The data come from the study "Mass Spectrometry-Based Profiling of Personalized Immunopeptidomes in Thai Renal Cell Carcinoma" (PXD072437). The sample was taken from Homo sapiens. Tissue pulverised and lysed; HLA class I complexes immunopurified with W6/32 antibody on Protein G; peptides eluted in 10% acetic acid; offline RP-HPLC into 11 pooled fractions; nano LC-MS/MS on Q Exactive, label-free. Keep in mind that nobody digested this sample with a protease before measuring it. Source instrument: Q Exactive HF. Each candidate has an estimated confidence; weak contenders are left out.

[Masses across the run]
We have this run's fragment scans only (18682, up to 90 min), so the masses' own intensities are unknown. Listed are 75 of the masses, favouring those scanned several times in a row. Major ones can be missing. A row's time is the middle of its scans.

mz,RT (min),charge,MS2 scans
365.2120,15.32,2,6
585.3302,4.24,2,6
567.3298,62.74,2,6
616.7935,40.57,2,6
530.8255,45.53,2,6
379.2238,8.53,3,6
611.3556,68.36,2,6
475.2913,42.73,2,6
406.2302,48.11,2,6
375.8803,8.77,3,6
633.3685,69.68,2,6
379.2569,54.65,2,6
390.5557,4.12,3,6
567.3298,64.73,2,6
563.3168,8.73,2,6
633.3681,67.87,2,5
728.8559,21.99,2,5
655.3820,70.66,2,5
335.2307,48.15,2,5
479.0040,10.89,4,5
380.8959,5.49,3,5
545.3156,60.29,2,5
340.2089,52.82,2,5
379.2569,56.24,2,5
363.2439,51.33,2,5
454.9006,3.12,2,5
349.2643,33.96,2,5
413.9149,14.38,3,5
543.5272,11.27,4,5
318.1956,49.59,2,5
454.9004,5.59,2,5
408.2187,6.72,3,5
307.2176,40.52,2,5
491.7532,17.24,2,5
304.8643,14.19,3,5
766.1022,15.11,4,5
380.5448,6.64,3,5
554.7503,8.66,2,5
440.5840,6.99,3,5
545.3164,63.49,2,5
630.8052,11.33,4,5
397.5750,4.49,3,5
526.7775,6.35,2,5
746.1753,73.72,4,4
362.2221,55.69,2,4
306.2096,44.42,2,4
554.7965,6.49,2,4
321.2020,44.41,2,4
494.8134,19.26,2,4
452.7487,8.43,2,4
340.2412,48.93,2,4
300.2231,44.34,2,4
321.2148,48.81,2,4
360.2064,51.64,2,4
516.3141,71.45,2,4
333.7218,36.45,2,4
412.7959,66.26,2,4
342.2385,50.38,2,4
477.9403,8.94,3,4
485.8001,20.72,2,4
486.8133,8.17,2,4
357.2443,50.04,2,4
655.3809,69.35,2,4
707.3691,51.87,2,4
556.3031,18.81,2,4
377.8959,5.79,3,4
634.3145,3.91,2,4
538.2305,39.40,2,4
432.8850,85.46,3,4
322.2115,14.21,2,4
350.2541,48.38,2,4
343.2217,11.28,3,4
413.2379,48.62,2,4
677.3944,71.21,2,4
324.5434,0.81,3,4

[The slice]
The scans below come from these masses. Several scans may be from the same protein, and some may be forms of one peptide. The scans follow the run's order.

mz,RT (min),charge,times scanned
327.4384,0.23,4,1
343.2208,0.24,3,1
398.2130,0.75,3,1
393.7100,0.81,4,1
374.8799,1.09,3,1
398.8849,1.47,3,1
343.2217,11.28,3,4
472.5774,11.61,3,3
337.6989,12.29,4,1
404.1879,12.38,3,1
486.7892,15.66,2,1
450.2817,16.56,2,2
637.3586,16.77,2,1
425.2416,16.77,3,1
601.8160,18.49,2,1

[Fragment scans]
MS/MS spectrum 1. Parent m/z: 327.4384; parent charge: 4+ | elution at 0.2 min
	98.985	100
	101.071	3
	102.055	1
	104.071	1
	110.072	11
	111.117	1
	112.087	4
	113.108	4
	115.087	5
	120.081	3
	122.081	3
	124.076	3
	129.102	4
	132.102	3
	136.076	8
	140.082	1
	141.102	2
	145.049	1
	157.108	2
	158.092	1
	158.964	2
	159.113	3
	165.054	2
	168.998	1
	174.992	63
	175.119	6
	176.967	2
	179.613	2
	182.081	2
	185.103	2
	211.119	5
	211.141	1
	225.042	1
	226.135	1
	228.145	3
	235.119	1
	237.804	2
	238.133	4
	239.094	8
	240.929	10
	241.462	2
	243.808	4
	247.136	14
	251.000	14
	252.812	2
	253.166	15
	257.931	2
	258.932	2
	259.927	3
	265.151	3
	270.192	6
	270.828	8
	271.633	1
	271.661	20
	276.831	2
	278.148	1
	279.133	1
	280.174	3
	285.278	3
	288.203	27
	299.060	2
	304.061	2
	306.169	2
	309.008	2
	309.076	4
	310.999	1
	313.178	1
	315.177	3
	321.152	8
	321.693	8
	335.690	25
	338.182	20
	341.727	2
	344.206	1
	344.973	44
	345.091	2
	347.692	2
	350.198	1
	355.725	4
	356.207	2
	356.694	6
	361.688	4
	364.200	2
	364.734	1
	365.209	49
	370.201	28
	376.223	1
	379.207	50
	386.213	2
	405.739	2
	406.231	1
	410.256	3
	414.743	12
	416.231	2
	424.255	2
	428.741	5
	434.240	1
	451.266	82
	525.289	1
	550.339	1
Interpretation: ARSARQSVLRY
Estimated confidence: 99%
Protein: Formin-like protein 3 (FMNL3, Q8IVF7)
Peak identities: imm Q at 101.071 | imm R-NH3 at 112.087 | imm Y at 136.076 | b3++ at 158.092 | y1 at 182.081 | b2-NH3 at 211.119 | y3++ at 226.135 | b2 at 228.145 | b5++ at 271.661 | b3 at 315.177 | y2-NH3 at 321.152 | b6++ at 335.690 | y2 at 338.182 | b7-H2O++ at 370.201 | b7++ at 379.207 | b4 at 386.213 | b8++ at 428.741 | y3-NH3 at 434.240 | y3 at 451.266 | b5-NH3 at 525.289 | y4 at 550.339

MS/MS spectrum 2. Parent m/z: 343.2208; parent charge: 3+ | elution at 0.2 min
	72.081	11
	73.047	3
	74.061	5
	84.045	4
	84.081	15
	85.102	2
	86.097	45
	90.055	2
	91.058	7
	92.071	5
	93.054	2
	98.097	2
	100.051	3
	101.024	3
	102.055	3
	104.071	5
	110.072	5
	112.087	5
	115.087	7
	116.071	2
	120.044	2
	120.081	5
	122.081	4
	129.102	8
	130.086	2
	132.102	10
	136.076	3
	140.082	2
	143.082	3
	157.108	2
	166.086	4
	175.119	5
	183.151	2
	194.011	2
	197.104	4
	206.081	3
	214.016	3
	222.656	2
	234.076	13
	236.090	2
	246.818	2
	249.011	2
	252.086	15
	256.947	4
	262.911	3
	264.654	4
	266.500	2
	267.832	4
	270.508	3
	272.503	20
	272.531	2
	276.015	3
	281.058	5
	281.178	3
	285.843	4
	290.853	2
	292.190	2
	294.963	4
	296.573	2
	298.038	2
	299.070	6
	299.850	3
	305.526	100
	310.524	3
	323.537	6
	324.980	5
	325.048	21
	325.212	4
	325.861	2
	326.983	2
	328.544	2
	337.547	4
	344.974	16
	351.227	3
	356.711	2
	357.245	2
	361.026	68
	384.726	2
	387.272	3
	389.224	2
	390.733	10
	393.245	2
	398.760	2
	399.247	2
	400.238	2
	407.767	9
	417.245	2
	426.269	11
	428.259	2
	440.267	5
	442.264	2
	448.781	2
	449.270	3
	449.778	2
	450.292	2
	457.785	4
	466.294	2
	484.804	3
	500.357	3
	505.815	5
Interpretation: GRTGRIRVL
Estimated confidence: 98%
Protein: Dystrophin (DMD, P11532)
Peak identities: imm V at 72.081 | imm T at 74.061 | imm L/I at 86.097 | imm R-NH3 at 112.087 | y1 at 132.102 | b2-NH3 at 197.104 | b5++ at 264.654 | prec-NH3+++ at 337.547 | y6++ at 357.245 | y3 at 387.272 | b7-NH3++ at 390.733 | y7-H2O++ at 398.760 | b7++ at 399.247 | y7++ at 407.767 | b8-NH3++ at 440.267 | b8++ at 448.781 | y4 at 500.357

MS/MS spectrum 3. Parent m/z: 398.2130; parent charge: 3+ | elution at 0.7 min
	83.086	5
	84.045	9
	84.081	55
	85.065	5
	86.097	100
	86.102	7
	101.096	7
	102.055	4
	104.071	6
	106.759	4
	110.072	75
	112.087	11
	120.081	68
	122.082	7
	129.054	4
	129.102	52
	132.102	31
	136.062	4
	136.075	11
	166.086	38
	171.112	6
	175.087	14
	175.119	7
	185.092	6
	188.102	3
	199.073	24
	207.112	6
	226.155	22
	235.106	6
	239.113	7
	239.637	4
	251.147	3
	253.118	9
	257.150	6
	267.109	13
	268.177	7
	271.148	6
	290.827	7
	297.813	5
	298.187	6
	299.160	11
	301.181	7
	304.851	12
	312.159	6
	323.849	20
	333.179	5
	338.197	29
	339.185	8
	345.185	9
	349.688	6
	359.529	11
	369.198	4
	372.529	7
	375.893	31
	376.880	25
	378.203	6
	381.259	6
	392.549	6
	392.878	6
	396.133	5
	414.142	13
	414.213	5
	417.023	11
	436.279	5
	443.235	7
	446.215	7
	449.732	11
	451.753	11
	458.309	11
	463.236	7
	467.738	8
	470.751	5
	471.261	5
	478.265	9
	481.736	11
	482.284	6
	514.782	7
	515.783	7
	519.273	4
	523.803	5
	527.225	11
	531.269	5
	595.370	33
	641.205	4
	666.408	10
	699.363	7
Interpretation: HEM(ox)LAHRAVL
Estimated confidence: 99%
Protein: Influenza virus NS1A-binding protein (IVNS1ABP, Q9Y6Y0)
Peak identities: imm E-H2O at 84.045 | imm L/I at 86.097 | imm E at 102.055 | imm H at 110.072 | imm R-NH3 at 112.087 | y1 at 132.102 | a2 at 239.113 | b2 at 267.109 | y5++ at 298.187 | prec-CH4SO+++ at 376.880 | b3-H2O at 396.133 | b3 at 414.142 | b7++ at 446.215 | y4 at 458.309 | b8++ at 481.736 | y9-H2O++ at 519.273 | b4 at 527.225 | b9++ at 531.269 | y5 at 595.370 | y6 at 666.408

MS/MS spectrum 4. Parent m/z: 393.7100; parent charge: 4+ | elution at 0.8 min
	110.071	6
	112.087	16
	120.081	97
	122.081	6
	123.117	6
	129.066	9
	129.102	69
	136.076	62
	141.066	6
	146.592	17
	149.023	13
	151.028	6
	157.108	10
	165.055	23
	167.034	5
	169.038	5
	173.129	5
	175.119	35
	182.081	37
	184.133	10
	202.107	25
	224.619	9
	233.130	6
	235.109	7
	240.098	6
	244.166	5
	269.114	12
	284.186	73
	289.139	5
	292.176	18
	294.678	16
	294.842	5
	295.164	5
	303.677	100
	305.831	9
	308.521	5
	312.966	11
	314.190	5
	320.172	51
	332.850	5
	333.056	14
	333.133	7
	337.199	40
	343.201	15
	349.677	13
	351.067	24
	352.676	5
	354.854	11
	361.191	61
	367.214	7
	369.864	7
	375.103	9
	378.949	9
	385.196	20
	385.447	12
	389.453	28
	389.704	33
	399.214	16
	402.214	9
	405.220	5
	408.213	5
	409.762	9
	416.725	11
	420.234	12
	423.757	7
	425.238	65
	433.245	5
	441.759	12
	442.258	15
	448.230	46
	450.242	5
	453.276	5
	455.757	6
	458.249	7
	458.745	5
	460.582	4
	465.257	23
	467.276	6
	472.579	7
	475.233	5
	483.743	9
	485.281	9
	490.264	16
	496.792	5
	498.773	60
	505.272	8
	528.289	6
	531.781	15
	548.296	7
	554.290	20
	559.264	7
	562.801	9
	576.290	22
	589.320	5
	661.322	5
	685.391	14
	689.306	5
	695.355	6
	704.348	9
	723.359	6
Interpretation: RYQQFKDFQRR
Estimated confidence: 99%
Protein: ATP-dependent RNA helicase DDX39A (DDX39A, O00148) (or a close relative)
Peak identities: imm R-NH3 at 112.087 | imm F at 120.081 | imm Y at 136.076 | y1-H2O at 157.108 | y1 at 175.119 | b3++ at 224.619 | a2 at 292.176 | y4-NH3++ at 295.164 | y4++ at 303.677 | y2-NH3 at 314.190 | b2 at 320.172 | y7+++ at 332.850 | y5-NH3++ at 352.676 | y5++ at 361.191 | prec-NH3++++ at 389.453 | prec-NH3++++ isotope at 389.704 | y6-NH3++ at 416.725 | a3 at 420.234 | y6++ at 425.238 | b3 at 448.230 | y10+++ at 472.579 | b7-NH3++ at 475.233 | b7++ at 483.743 | y7-NH3++ at 490.264 | y7++ at 498.773 | a4 at 548.296 | y8-NH3++ at 554.290 | b4-NH3 at 559.264 | y8++ at 562.801 | b4 at 576.290 | y4-NH3 at 589.320 | y5-NH3 at 704.348 | b5 at 723.359

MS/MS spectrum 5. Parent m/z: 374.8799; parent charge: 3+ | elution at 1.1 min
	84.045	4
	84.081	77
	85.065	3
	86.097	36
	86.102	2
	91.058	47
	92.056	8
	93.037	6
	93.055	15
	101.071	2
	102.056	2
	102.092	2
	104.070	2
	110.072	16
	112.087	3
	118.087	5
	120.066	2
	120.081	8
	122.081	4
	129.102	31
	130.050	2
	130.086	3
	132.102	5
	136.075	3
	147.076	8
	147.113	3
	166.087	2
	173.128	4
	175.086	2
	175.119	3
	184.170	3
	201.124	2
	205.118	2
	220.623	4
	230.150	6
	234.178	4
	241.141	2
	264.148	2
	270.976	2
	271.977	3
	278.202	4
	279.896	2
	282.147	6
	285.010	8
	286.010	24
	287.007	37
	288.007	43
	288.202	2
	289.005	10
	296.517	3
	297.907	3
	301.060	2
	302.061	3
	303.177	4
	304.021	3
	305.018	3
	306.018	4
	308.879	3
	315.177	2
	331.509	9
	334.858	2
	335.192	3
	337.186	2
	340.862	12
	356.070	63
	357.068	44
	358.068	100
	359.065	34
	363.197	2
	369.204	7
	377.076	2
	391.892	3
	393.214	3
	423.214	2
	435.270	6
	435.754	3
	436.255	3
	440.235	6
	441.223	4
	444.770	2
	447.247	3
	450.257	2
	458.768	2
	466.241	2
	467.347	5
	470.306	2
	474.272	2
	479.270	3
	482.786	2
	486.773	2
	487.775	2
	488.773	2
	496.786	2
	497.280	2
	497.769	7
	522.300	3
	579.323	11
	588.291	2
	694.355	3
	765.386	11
Interpretation: KTKADGSFRL
Estimated confidence: 90%
Protein: BOS complex subunit NOMO2 (NOMO2, Q5JPE7) (or a close relative)
Peak identities: imm K-NH3 at 84.081 | imm L/I at 86.097 | imm R-NH3 at 112.087 | imm F at 120.081 | y1 at 132.102 | b2 at 230.150 | b5-NH3++ at 264.148 | y2 at 288.202 | prec-NH3+++ at 369.204 | y3 at 435.270 | y8++ at 447.247 | y9++ at 497.769 | y4 at 522.300 | y5 at 579.323 | y6 at 694.355 | y7 at 765.386

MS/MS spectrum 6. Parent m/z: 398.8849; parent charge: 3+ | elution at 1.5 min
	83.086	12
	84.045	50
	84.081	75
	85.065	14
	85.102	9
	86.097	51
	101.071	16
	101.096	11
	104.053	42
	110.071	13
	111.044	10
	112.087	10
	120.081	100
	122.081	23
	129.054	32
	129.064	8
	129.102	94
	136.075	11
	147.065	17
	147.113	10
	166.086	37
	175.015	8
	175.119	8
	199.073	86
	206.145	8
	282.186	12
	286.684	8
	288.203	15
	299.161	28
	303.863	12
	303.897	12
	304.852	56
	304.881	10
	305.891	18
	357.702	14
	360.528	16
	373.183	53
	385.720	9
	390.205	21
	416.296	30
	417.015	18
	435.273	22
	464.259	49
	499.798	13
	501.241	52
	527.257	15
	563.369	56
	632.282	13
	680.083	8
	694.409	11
Interpretation: RTDQMFLRK
Estimated confidence: 99%
Protein: Protein phosphatase 1F (PPM1F, P49593)
Peak identities: imm Q-NH3 at 84.045 | imm K-NH3 at 84.081 | imm L/I at 86.097 | imm Q at 101.071 | imm M at 104.053 | imm R-NH3 at 112.087 | imm F at 120.081 | y1-H2O at 129.102 | y1 at 147.113 | y4++ at 282.186 | b3 at 373.183 | y3 at 416.296 | b4 at 501.241 | y4 at 563.369 | b5 at 632.282 | y5 at 694.409

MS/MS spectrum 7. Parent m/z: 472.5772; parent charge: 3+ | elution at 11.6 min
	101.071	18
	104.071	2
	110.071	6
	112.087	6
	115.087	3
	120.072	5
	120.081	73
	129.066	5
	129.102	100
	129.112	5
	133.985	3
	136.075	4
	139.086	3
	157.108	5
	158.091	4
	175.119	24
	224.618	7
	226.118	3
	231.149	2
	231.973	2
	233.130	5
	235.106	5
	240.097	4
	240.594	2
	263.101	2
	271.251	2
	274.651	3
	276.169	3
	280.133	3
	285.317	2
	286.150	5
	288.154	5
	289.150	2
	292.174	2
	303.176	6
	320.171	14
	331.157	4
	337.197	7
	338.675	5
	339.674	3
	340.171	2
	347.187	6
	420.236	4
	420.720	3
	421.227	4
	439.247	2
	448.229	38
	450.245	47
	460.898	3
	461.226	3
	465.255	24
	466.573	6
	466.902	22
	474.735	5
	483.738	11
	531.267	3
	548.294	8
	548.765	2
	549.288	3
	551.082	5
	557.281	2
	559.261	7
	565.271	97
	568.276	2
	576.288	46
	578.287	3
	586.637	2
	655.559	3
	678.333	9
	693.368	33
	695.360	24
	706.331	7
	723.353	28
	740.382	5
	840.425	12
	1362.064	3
Against scan 4, this peptide measures about 156.10 Da lighter. Recurring here: that scan's b2, b3, b3++, b4, b5, b7++ and y1. Shifted by that mass, divided by the ion's charge: that scan's y6++ to 347.187 (y5++ here), y7++ to 420.720 (y6++ here).
Interpretation: RYQQFKDFQR
Estimated confidence: 99%
Protein: ATP-dependent RNA helicase DDX39A (DDX39A, O00148) (or a close relative)
Peak identities: imm Q at 101.071 | imm R-NH3 at 112.087 | imm F at 120.081 | a1 at 129.112 | imm Y at 136.075 | y1-H2O at 157.108 | y1-NH3 at 158.091 | y1 at 175.119 | b3++ at 224.618 | int. DF-CO at 235.106 | int. DF at 263.101 | int. FK at 276.169 | b4-NH3++ at 280.133 | y2-NH3 at 286.150 | a2 at 292.174 | y2 at 303.176 | b2 at 320.171 | y5-NH3++ at 338.675 | y5++ at 347.187 | a3 at 420.236 | y6++ at 420.720 | b3 at 448.229 | y3 at 450.245 | prec-H2O+++ at 466.573 | prec-NH3+++ at 466.902 | b7-H2O++ at 474.735 | b7++ at 483.738 | a4 at 548.294 | b8-NH3++ at 548.765 | b8++ at 557.281 | b4-NH3 at 559.261 | y4 at 565.271 | b4 at 576.288 | y5 at 693.368 | a5 at 695.360 | b5-NH3 at 706.331 | b5 at 723.353

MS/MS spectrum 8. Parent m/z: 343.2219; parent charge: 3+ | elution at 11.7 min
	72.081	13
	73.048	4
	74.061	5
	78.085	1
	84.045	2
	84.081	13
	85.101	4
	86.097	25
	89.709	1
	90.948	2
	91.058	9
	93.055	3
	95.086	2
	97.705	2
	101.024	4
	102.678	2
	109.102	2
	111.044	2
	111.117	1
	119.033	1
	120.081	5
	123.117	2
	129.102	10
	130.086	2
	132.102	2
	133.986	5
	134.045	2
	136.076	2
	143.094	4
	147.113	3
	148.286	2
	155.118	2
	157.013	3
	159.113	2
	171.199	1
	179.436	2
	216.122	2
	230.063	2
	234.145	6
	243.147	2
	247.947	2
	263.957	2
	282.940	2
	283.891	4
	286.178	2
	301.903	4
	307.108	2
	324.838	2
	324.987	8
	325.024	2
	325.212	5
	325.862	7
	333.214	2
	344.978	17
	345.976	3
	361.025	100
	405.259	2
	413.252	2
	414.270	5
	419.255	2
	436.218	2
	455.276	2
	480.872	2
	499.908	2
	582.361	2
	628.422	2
Interpretation: KTIAPALVSK
Estimated confidence: 95%
Protein: Alpha-enolase (ENO1, P06733)
Peak identities: imm V at 72.081 | y1++ at 74.061 | imm K-NH3 at 84.081 | imm L/I at 86.097 | y1-H2O at 129.102 | y1-NH3 at 130.086 | y1 at 147.113 | y2 at 234.145 | y3 at 333.214 | b4 at 414.270 | b6 at 582.361

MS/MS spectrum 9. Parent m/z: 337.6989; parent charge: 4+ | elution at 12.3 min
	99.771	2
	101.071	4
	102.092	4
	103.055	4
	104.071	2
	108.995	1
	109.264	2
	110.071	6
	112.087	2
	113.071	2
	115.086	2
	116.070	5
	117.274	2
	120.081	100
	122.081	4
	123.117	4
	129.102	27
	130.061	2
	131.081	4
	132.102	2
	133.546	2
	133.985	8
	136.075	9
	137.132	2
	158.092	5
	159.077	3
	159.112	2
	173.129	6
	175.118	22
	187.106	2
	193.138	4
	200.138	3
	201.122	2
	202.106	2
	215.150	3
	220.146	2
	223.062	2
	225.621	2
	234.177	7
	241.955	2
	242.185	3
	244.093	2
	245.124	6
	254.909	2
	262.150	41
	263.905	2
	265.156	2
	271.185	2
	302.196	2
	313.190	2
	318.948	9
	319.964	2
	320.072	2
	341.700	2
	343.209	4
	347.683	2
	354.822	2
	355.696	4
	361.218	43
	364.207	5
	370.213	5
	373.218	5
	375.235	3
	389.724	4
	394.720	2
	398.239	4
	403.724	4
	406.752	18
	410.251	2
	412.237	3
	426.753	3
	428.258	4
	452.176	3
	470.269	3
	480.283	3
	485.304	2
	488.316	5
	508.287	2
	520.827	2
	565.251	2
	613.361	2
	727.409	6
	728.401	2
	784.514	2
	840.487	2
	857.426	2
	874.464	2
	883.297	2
Interpretation: KLKDQNIFVSR
Estimated confidence: 99%
Protein: RNA-binding protein 28 (RBM28, Q9NW13)
Peak identities: imm Q at 101.071 | imm R-NH3 at 112.087 | imm F at 120.081 | y1-NH3 at 158.092 | int. VS-CO at 159.112 | y1 at 175.118 | int. VS at 187.106 | b2 at 242.185 | int. DQ at 244.093 | y2-NH3 at 245.124 | y2 at 262.150 | y3-H2O at 343.209 | b6-NH3++ at 355.696 | y3 at 361.218 | b6++ at 364.207 | b7-NH3++ at 412.237 | b4 at 485.304 | y4 at 508.287 | b5 at 613.361 | b6 at 727.409 | b7 at 840.487

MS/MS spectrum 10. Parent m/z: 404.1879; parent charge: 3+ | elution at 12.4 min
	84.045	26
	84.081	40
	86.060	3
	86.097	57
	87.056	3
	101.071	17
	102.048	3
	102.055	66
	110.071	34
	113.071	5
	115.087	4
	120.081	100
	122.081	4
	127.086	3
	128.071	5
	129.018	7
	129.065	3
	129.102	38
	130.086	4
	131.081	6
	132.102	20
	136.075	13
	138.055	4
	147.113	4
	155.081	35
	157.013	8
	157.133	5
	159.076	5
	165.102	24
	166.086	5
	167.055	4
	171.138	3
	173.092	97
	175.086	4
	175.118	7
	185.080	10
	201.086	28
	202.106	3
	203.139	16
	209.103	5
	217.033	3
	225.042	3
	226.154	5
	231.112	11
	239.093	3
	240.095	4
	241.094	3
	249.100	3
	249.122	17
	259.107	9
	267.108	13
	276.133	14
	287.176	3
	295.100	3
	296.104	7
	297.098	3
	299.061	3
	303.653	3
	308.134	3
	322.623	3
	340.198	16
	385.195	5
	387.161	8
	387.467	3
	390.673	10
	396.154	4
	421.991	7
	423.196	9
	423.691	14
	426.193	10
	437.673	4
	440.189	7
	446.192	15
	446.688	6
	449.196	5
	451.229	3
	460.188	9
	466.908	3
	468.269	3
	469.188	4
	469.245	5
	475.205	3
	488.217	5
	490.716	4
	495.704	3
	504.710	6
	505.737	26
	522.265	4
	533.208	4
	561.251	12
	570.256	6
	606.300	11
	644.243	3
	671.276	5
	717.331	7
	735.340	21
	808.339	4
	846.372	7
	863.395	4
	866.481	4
Interpretation: AEFQEHEHAL
Estimated confidence: 99%
Protein: RNA-binding protein 28 (RBM28, Q9NW13)
Peak identities: imm E-H2O at 84.045 | imm L/I at 86.097 | imm Q at 101.071 | imm E at 102.055 | imm H at 110.071 | imm F at 120.081 | y1 at 132.102 | a2 at 173.092 | b2 at 201.086 | y2 at 203.139 | int. HA at 209.103 | int. EH-H2O at 249.100 | int. EH at 267.108 | int. FQ at 276.133 | y5++ at 303.653 | y3 at 340.198 | int. EHE at 396.154 | y7-H2O++ at 423.196 | y7-NH3++ at 423.691 | y4-H2O at 451.229 | y4 at 469.245 | int. HEHA at 475.205 | b8-H2O++ at 495.704 | b8++ at 504.710 | y8++ at 505.737 | int. EHEH at 533.208 | y9-H2O++ at 561.251 | y9++ at 570.256 | y5 at 606.300 | y6-H2O at 717.331 | y6 at 735.340 | y7-NH3 at 846.372 | y7 at 863.395

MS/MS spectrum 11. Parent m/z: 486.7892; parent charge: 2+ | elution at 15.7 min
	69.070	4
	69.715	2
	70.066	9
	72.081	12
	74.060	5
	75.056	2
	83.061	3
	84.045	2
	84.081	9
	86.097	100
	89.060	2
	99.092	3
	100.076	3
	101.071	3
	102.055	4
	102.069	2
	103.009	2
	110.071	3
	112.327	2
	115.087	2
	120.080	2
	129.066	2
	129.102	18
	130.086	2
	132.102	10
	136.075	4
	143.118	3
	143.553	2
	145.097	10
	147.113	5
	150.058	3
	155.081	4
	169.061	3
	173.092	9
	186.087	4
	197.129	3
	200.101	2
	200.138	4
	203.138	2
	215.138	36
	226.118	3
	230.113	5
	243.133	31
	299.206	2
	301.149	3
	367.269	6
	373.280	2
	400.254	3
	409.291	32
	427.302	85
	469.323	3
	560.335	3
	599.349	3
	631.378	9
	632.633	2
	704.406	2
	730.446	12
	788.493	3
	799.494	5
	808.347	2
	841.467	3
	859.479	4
Interpretation: IEVAKTQAL
Estimated confidence: 99%
Protein: E3 ubiquitin-protein ligase TRIM65 (TRIM65, Q6PJ69)
Peak identities: imm V at 72.081 | imm T at 74.060 | imm E-H2O at 84.045 | imm K-NH3 at 84.081 | imm L/I at 86.097 | imm Q at 101.071 | imm E at 102.055 | y1 at 132.102 | int. QA at 200.101 | int. AK at 200.138 | y2 at 203.138 | a2 at 215.138 | int. TQ at 230.113 | b2 at 243.133 | int. VAK at 299.206 | int. TQA at 301.149 | int. VAKT at 400.254 | y5 at 560.335 | y6 at 631.378 | y7 at 730.446 | b8 at 841.467 | y8 at 859.479

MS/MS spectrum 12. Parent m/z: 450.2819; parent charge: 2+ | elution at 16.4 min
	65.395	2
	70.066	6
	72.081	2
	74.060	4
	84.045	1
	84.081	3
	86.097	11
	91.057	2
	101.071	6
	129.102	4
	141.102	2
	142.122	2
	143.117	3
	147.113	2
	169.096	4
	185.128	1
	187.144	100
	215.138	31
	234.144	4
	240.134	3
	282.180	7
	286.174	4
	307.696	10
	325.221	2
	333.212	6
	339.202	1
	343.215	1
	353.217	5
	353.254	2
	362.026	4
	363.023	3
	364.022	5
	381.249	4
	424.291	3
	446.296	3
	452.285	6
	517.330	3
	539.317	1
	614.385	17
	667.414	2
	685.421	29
Against scan 8, this peptide measures about 128.09 Da lighter. The peaks in common include that scan's y1, y2 and y3. Moved by the same mass: that scan's b4 to 286.174 (b3 here).
Interpretation: TIAPALVSK
Estimated confidence: 99%
Protein: Alpha-enolase (ENO1, P06733)
Peak identities: imm P at 70.066 | imm V at 72.081 | a1 at 74.060 | imm K-NH3 at 84.081 | imm L/I at 86.097 | y1-H2O at 129.102 | int. AP-CO at 141.102 | y1 at 147.113 | int. AP at 169.096 | int. IA at 185.128 | a2 at 187.144 | b2 at 215.138 | y2 at 234.144 | int. APA at 240.134 | int. IAP at 282.180 | b3 at 286.174 | y6++ at 307.696 | y3 at 333.212 | y7++ at 343.215 | int. IAPA at 353.217 | int. PALV at 381.249 | y4 at 446.296 | y5 at 517.330 | y6 at 614.385 | y7-H2O at 667.414 | y7 at 685.421

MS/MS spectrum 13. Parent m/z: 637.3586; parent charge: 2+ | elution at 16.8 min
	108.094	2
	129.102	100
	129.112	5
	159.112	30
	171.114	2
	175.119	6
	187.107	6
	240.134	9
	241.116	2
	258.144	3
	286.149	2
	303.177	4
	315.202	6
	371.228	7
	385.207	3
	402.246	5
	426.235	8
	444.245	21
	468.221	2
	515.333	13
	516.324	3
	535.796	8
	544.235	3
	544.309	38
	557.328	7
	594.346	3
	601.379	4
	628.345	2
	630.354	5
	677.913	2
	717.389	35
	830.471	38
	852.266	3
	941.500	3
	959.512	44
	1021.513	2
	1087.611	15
Interpretation: SVKEISDIVQR
Estimated confidence: 99%
Protein: Tyrosine-protein kinase ABL1 (ABL1, P00519)
Peak identities: imm R at 129.112 | a2 at 159.112 | y1 at 175.119 | b2 at 187.107 | int. KE-H2O at 240.134 | int. KE at 258.144 | y2-NH3 at 286.149 | y2 at 303.177 | b3 at 315.202 | int. KEI at 371.228 | y3 at 402.246 | b4-H2O at 426.235 | b4 at 444.245 | y4 at 515.333 | y9-NH3++ at 535.796 | y9++ at 544.309 | b5 at 557.328 | y5 at 630.354 | y6 at 717.389 | y7 at 830.471 | y8-H2O at 941.500 | y8 at 959.512 | y9 at 1087.611

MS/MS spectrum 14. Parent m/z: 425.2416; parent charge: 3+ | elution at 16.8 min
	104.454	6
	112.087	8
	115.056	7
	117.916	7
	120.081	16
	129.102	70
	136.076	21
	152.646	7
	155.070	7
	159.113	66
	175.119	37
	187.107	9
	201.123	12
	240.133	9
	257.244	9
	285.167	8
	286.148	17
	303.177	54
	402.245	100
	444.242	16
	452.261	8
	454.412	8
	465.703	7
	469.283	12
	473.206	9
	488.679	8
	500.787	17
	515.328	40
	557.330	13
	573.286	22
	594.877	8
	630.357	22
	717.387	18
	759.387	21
The same neutral mass as scan 13, in a different charge state and at about the same time. The peaks in common include that scan's b4, b5, y1, y2, y3, y4, y5 and y6.
Interpretation: SVKEISDIVQR
Estimated confidence: 99%
Protein: Tyrosine-protein kinase ABL1 (ABL1, P00519)
Peak identities: imm R-NH3 at 112.087 | a2 at 159.113 | y1 at 175.119 | b2 at 187.107 | int. IS at 201.123 | y2-H2O at 285.167 | y2-NH3 at 286.148 | y2 at 303.177 | y3 at 402.245 | b4 at 444.242 | y4 at 515.328 | b5 at 557.330 | y5 at 630.357 | y6 at 717.387 | b7 at 759.387

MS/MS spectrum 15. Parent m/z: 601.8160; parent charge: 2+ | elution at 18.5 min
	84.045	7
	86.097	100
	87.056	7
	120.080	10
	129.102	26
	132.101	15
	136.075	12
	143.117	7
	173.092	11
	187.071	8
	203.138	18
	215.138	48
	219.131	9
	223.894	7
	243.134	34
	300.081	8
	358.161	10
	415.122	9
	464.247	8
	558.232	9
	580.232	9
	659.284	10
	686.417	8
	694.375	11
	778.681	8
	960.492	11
Interpretation: LEDAETKNVAL
Estimated confidence: 95%
Protein: Formin-like protein 3 (FMNL3, Q8IVF7)
Peak identities: imm E-H2O at 84.045 | imm L/I at 86.097 | imm N at 87.056 | y1 at 132.101 | int. DA at 187.071 | y2 at 203.138 | a2 at 215.138 | b2 at 243.134 | b3 at 358.161 | b5 at 558.232 | b6 at 659.284 | y9 at 960.492

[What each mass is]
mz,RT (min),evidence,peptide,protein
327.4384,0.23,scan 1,ARSARQSVLRY,FMNL3
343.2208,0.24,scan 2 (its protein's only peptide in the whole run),GRTGRIRVL,DMD (rests on one peptide)
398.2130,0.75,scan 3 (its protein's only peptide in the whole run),HEM(ox)LAHRAVL,IVNS1ABP (rests on one peptide)
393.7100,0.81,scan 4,RYQQFKDFQRR,DDX39A (or a close relative)
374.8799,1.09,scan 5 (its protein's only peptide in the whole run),KTKADGSFRL,NOMO2 (or a close relative) (rests on one peptide)
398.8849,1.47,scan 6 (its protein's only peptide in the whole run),RTDQMFLRK,PPM1F (rests on one peptide)
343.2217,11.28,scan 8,KTIAPALVSK,ENO1
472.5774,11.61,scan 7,RYQQFKDFQR,DDX39A (or a close relative)
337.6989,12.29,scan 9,KLKDQNIFVSR,RBM28
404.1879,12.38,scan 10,AEFQEHEHAL,RBM28
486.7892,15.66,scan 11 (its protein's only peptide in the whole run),IEVAKTQAL,TRIM65 (rests on one peptide)
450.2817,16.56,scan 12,TIAPALVSK,ENO1
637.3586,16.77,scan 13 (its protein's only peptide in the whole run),SVKEISDIVQR,ABL1 (rests on one peptide)
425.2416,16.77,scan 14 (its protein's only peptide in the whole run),SVKEISDIVQR,ABL1 (rests on one peptide)
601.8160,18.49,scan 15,LEDAETKNVAL,FMNL3

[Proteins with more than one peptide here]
- Scans 1 and 15: 2 peptides of Formin-like protein 3 (FMNL3, Q8IVF7). These scans cover residues 193-203 and 385-395 of its 1028 residues.
- Scans 4 and 7: 2 peptides of ATP-dependent RNA helicase DDX39A (DDX39A, O00148). These scans cover residues 328-338 of its 427 residues. Each could also come from a close relative.
- Scans 8 and 12: 2 peptides of Alpha-enolase (ENO1, P06733). These scans cover residues 71-80 of its 434 residues.
- Scans 9 and 10: 2 peptides of RNA-binding protein 28 (RBM28, Q9NW13). These scans cover residues 476-486 and 545-554 of its 759 residues.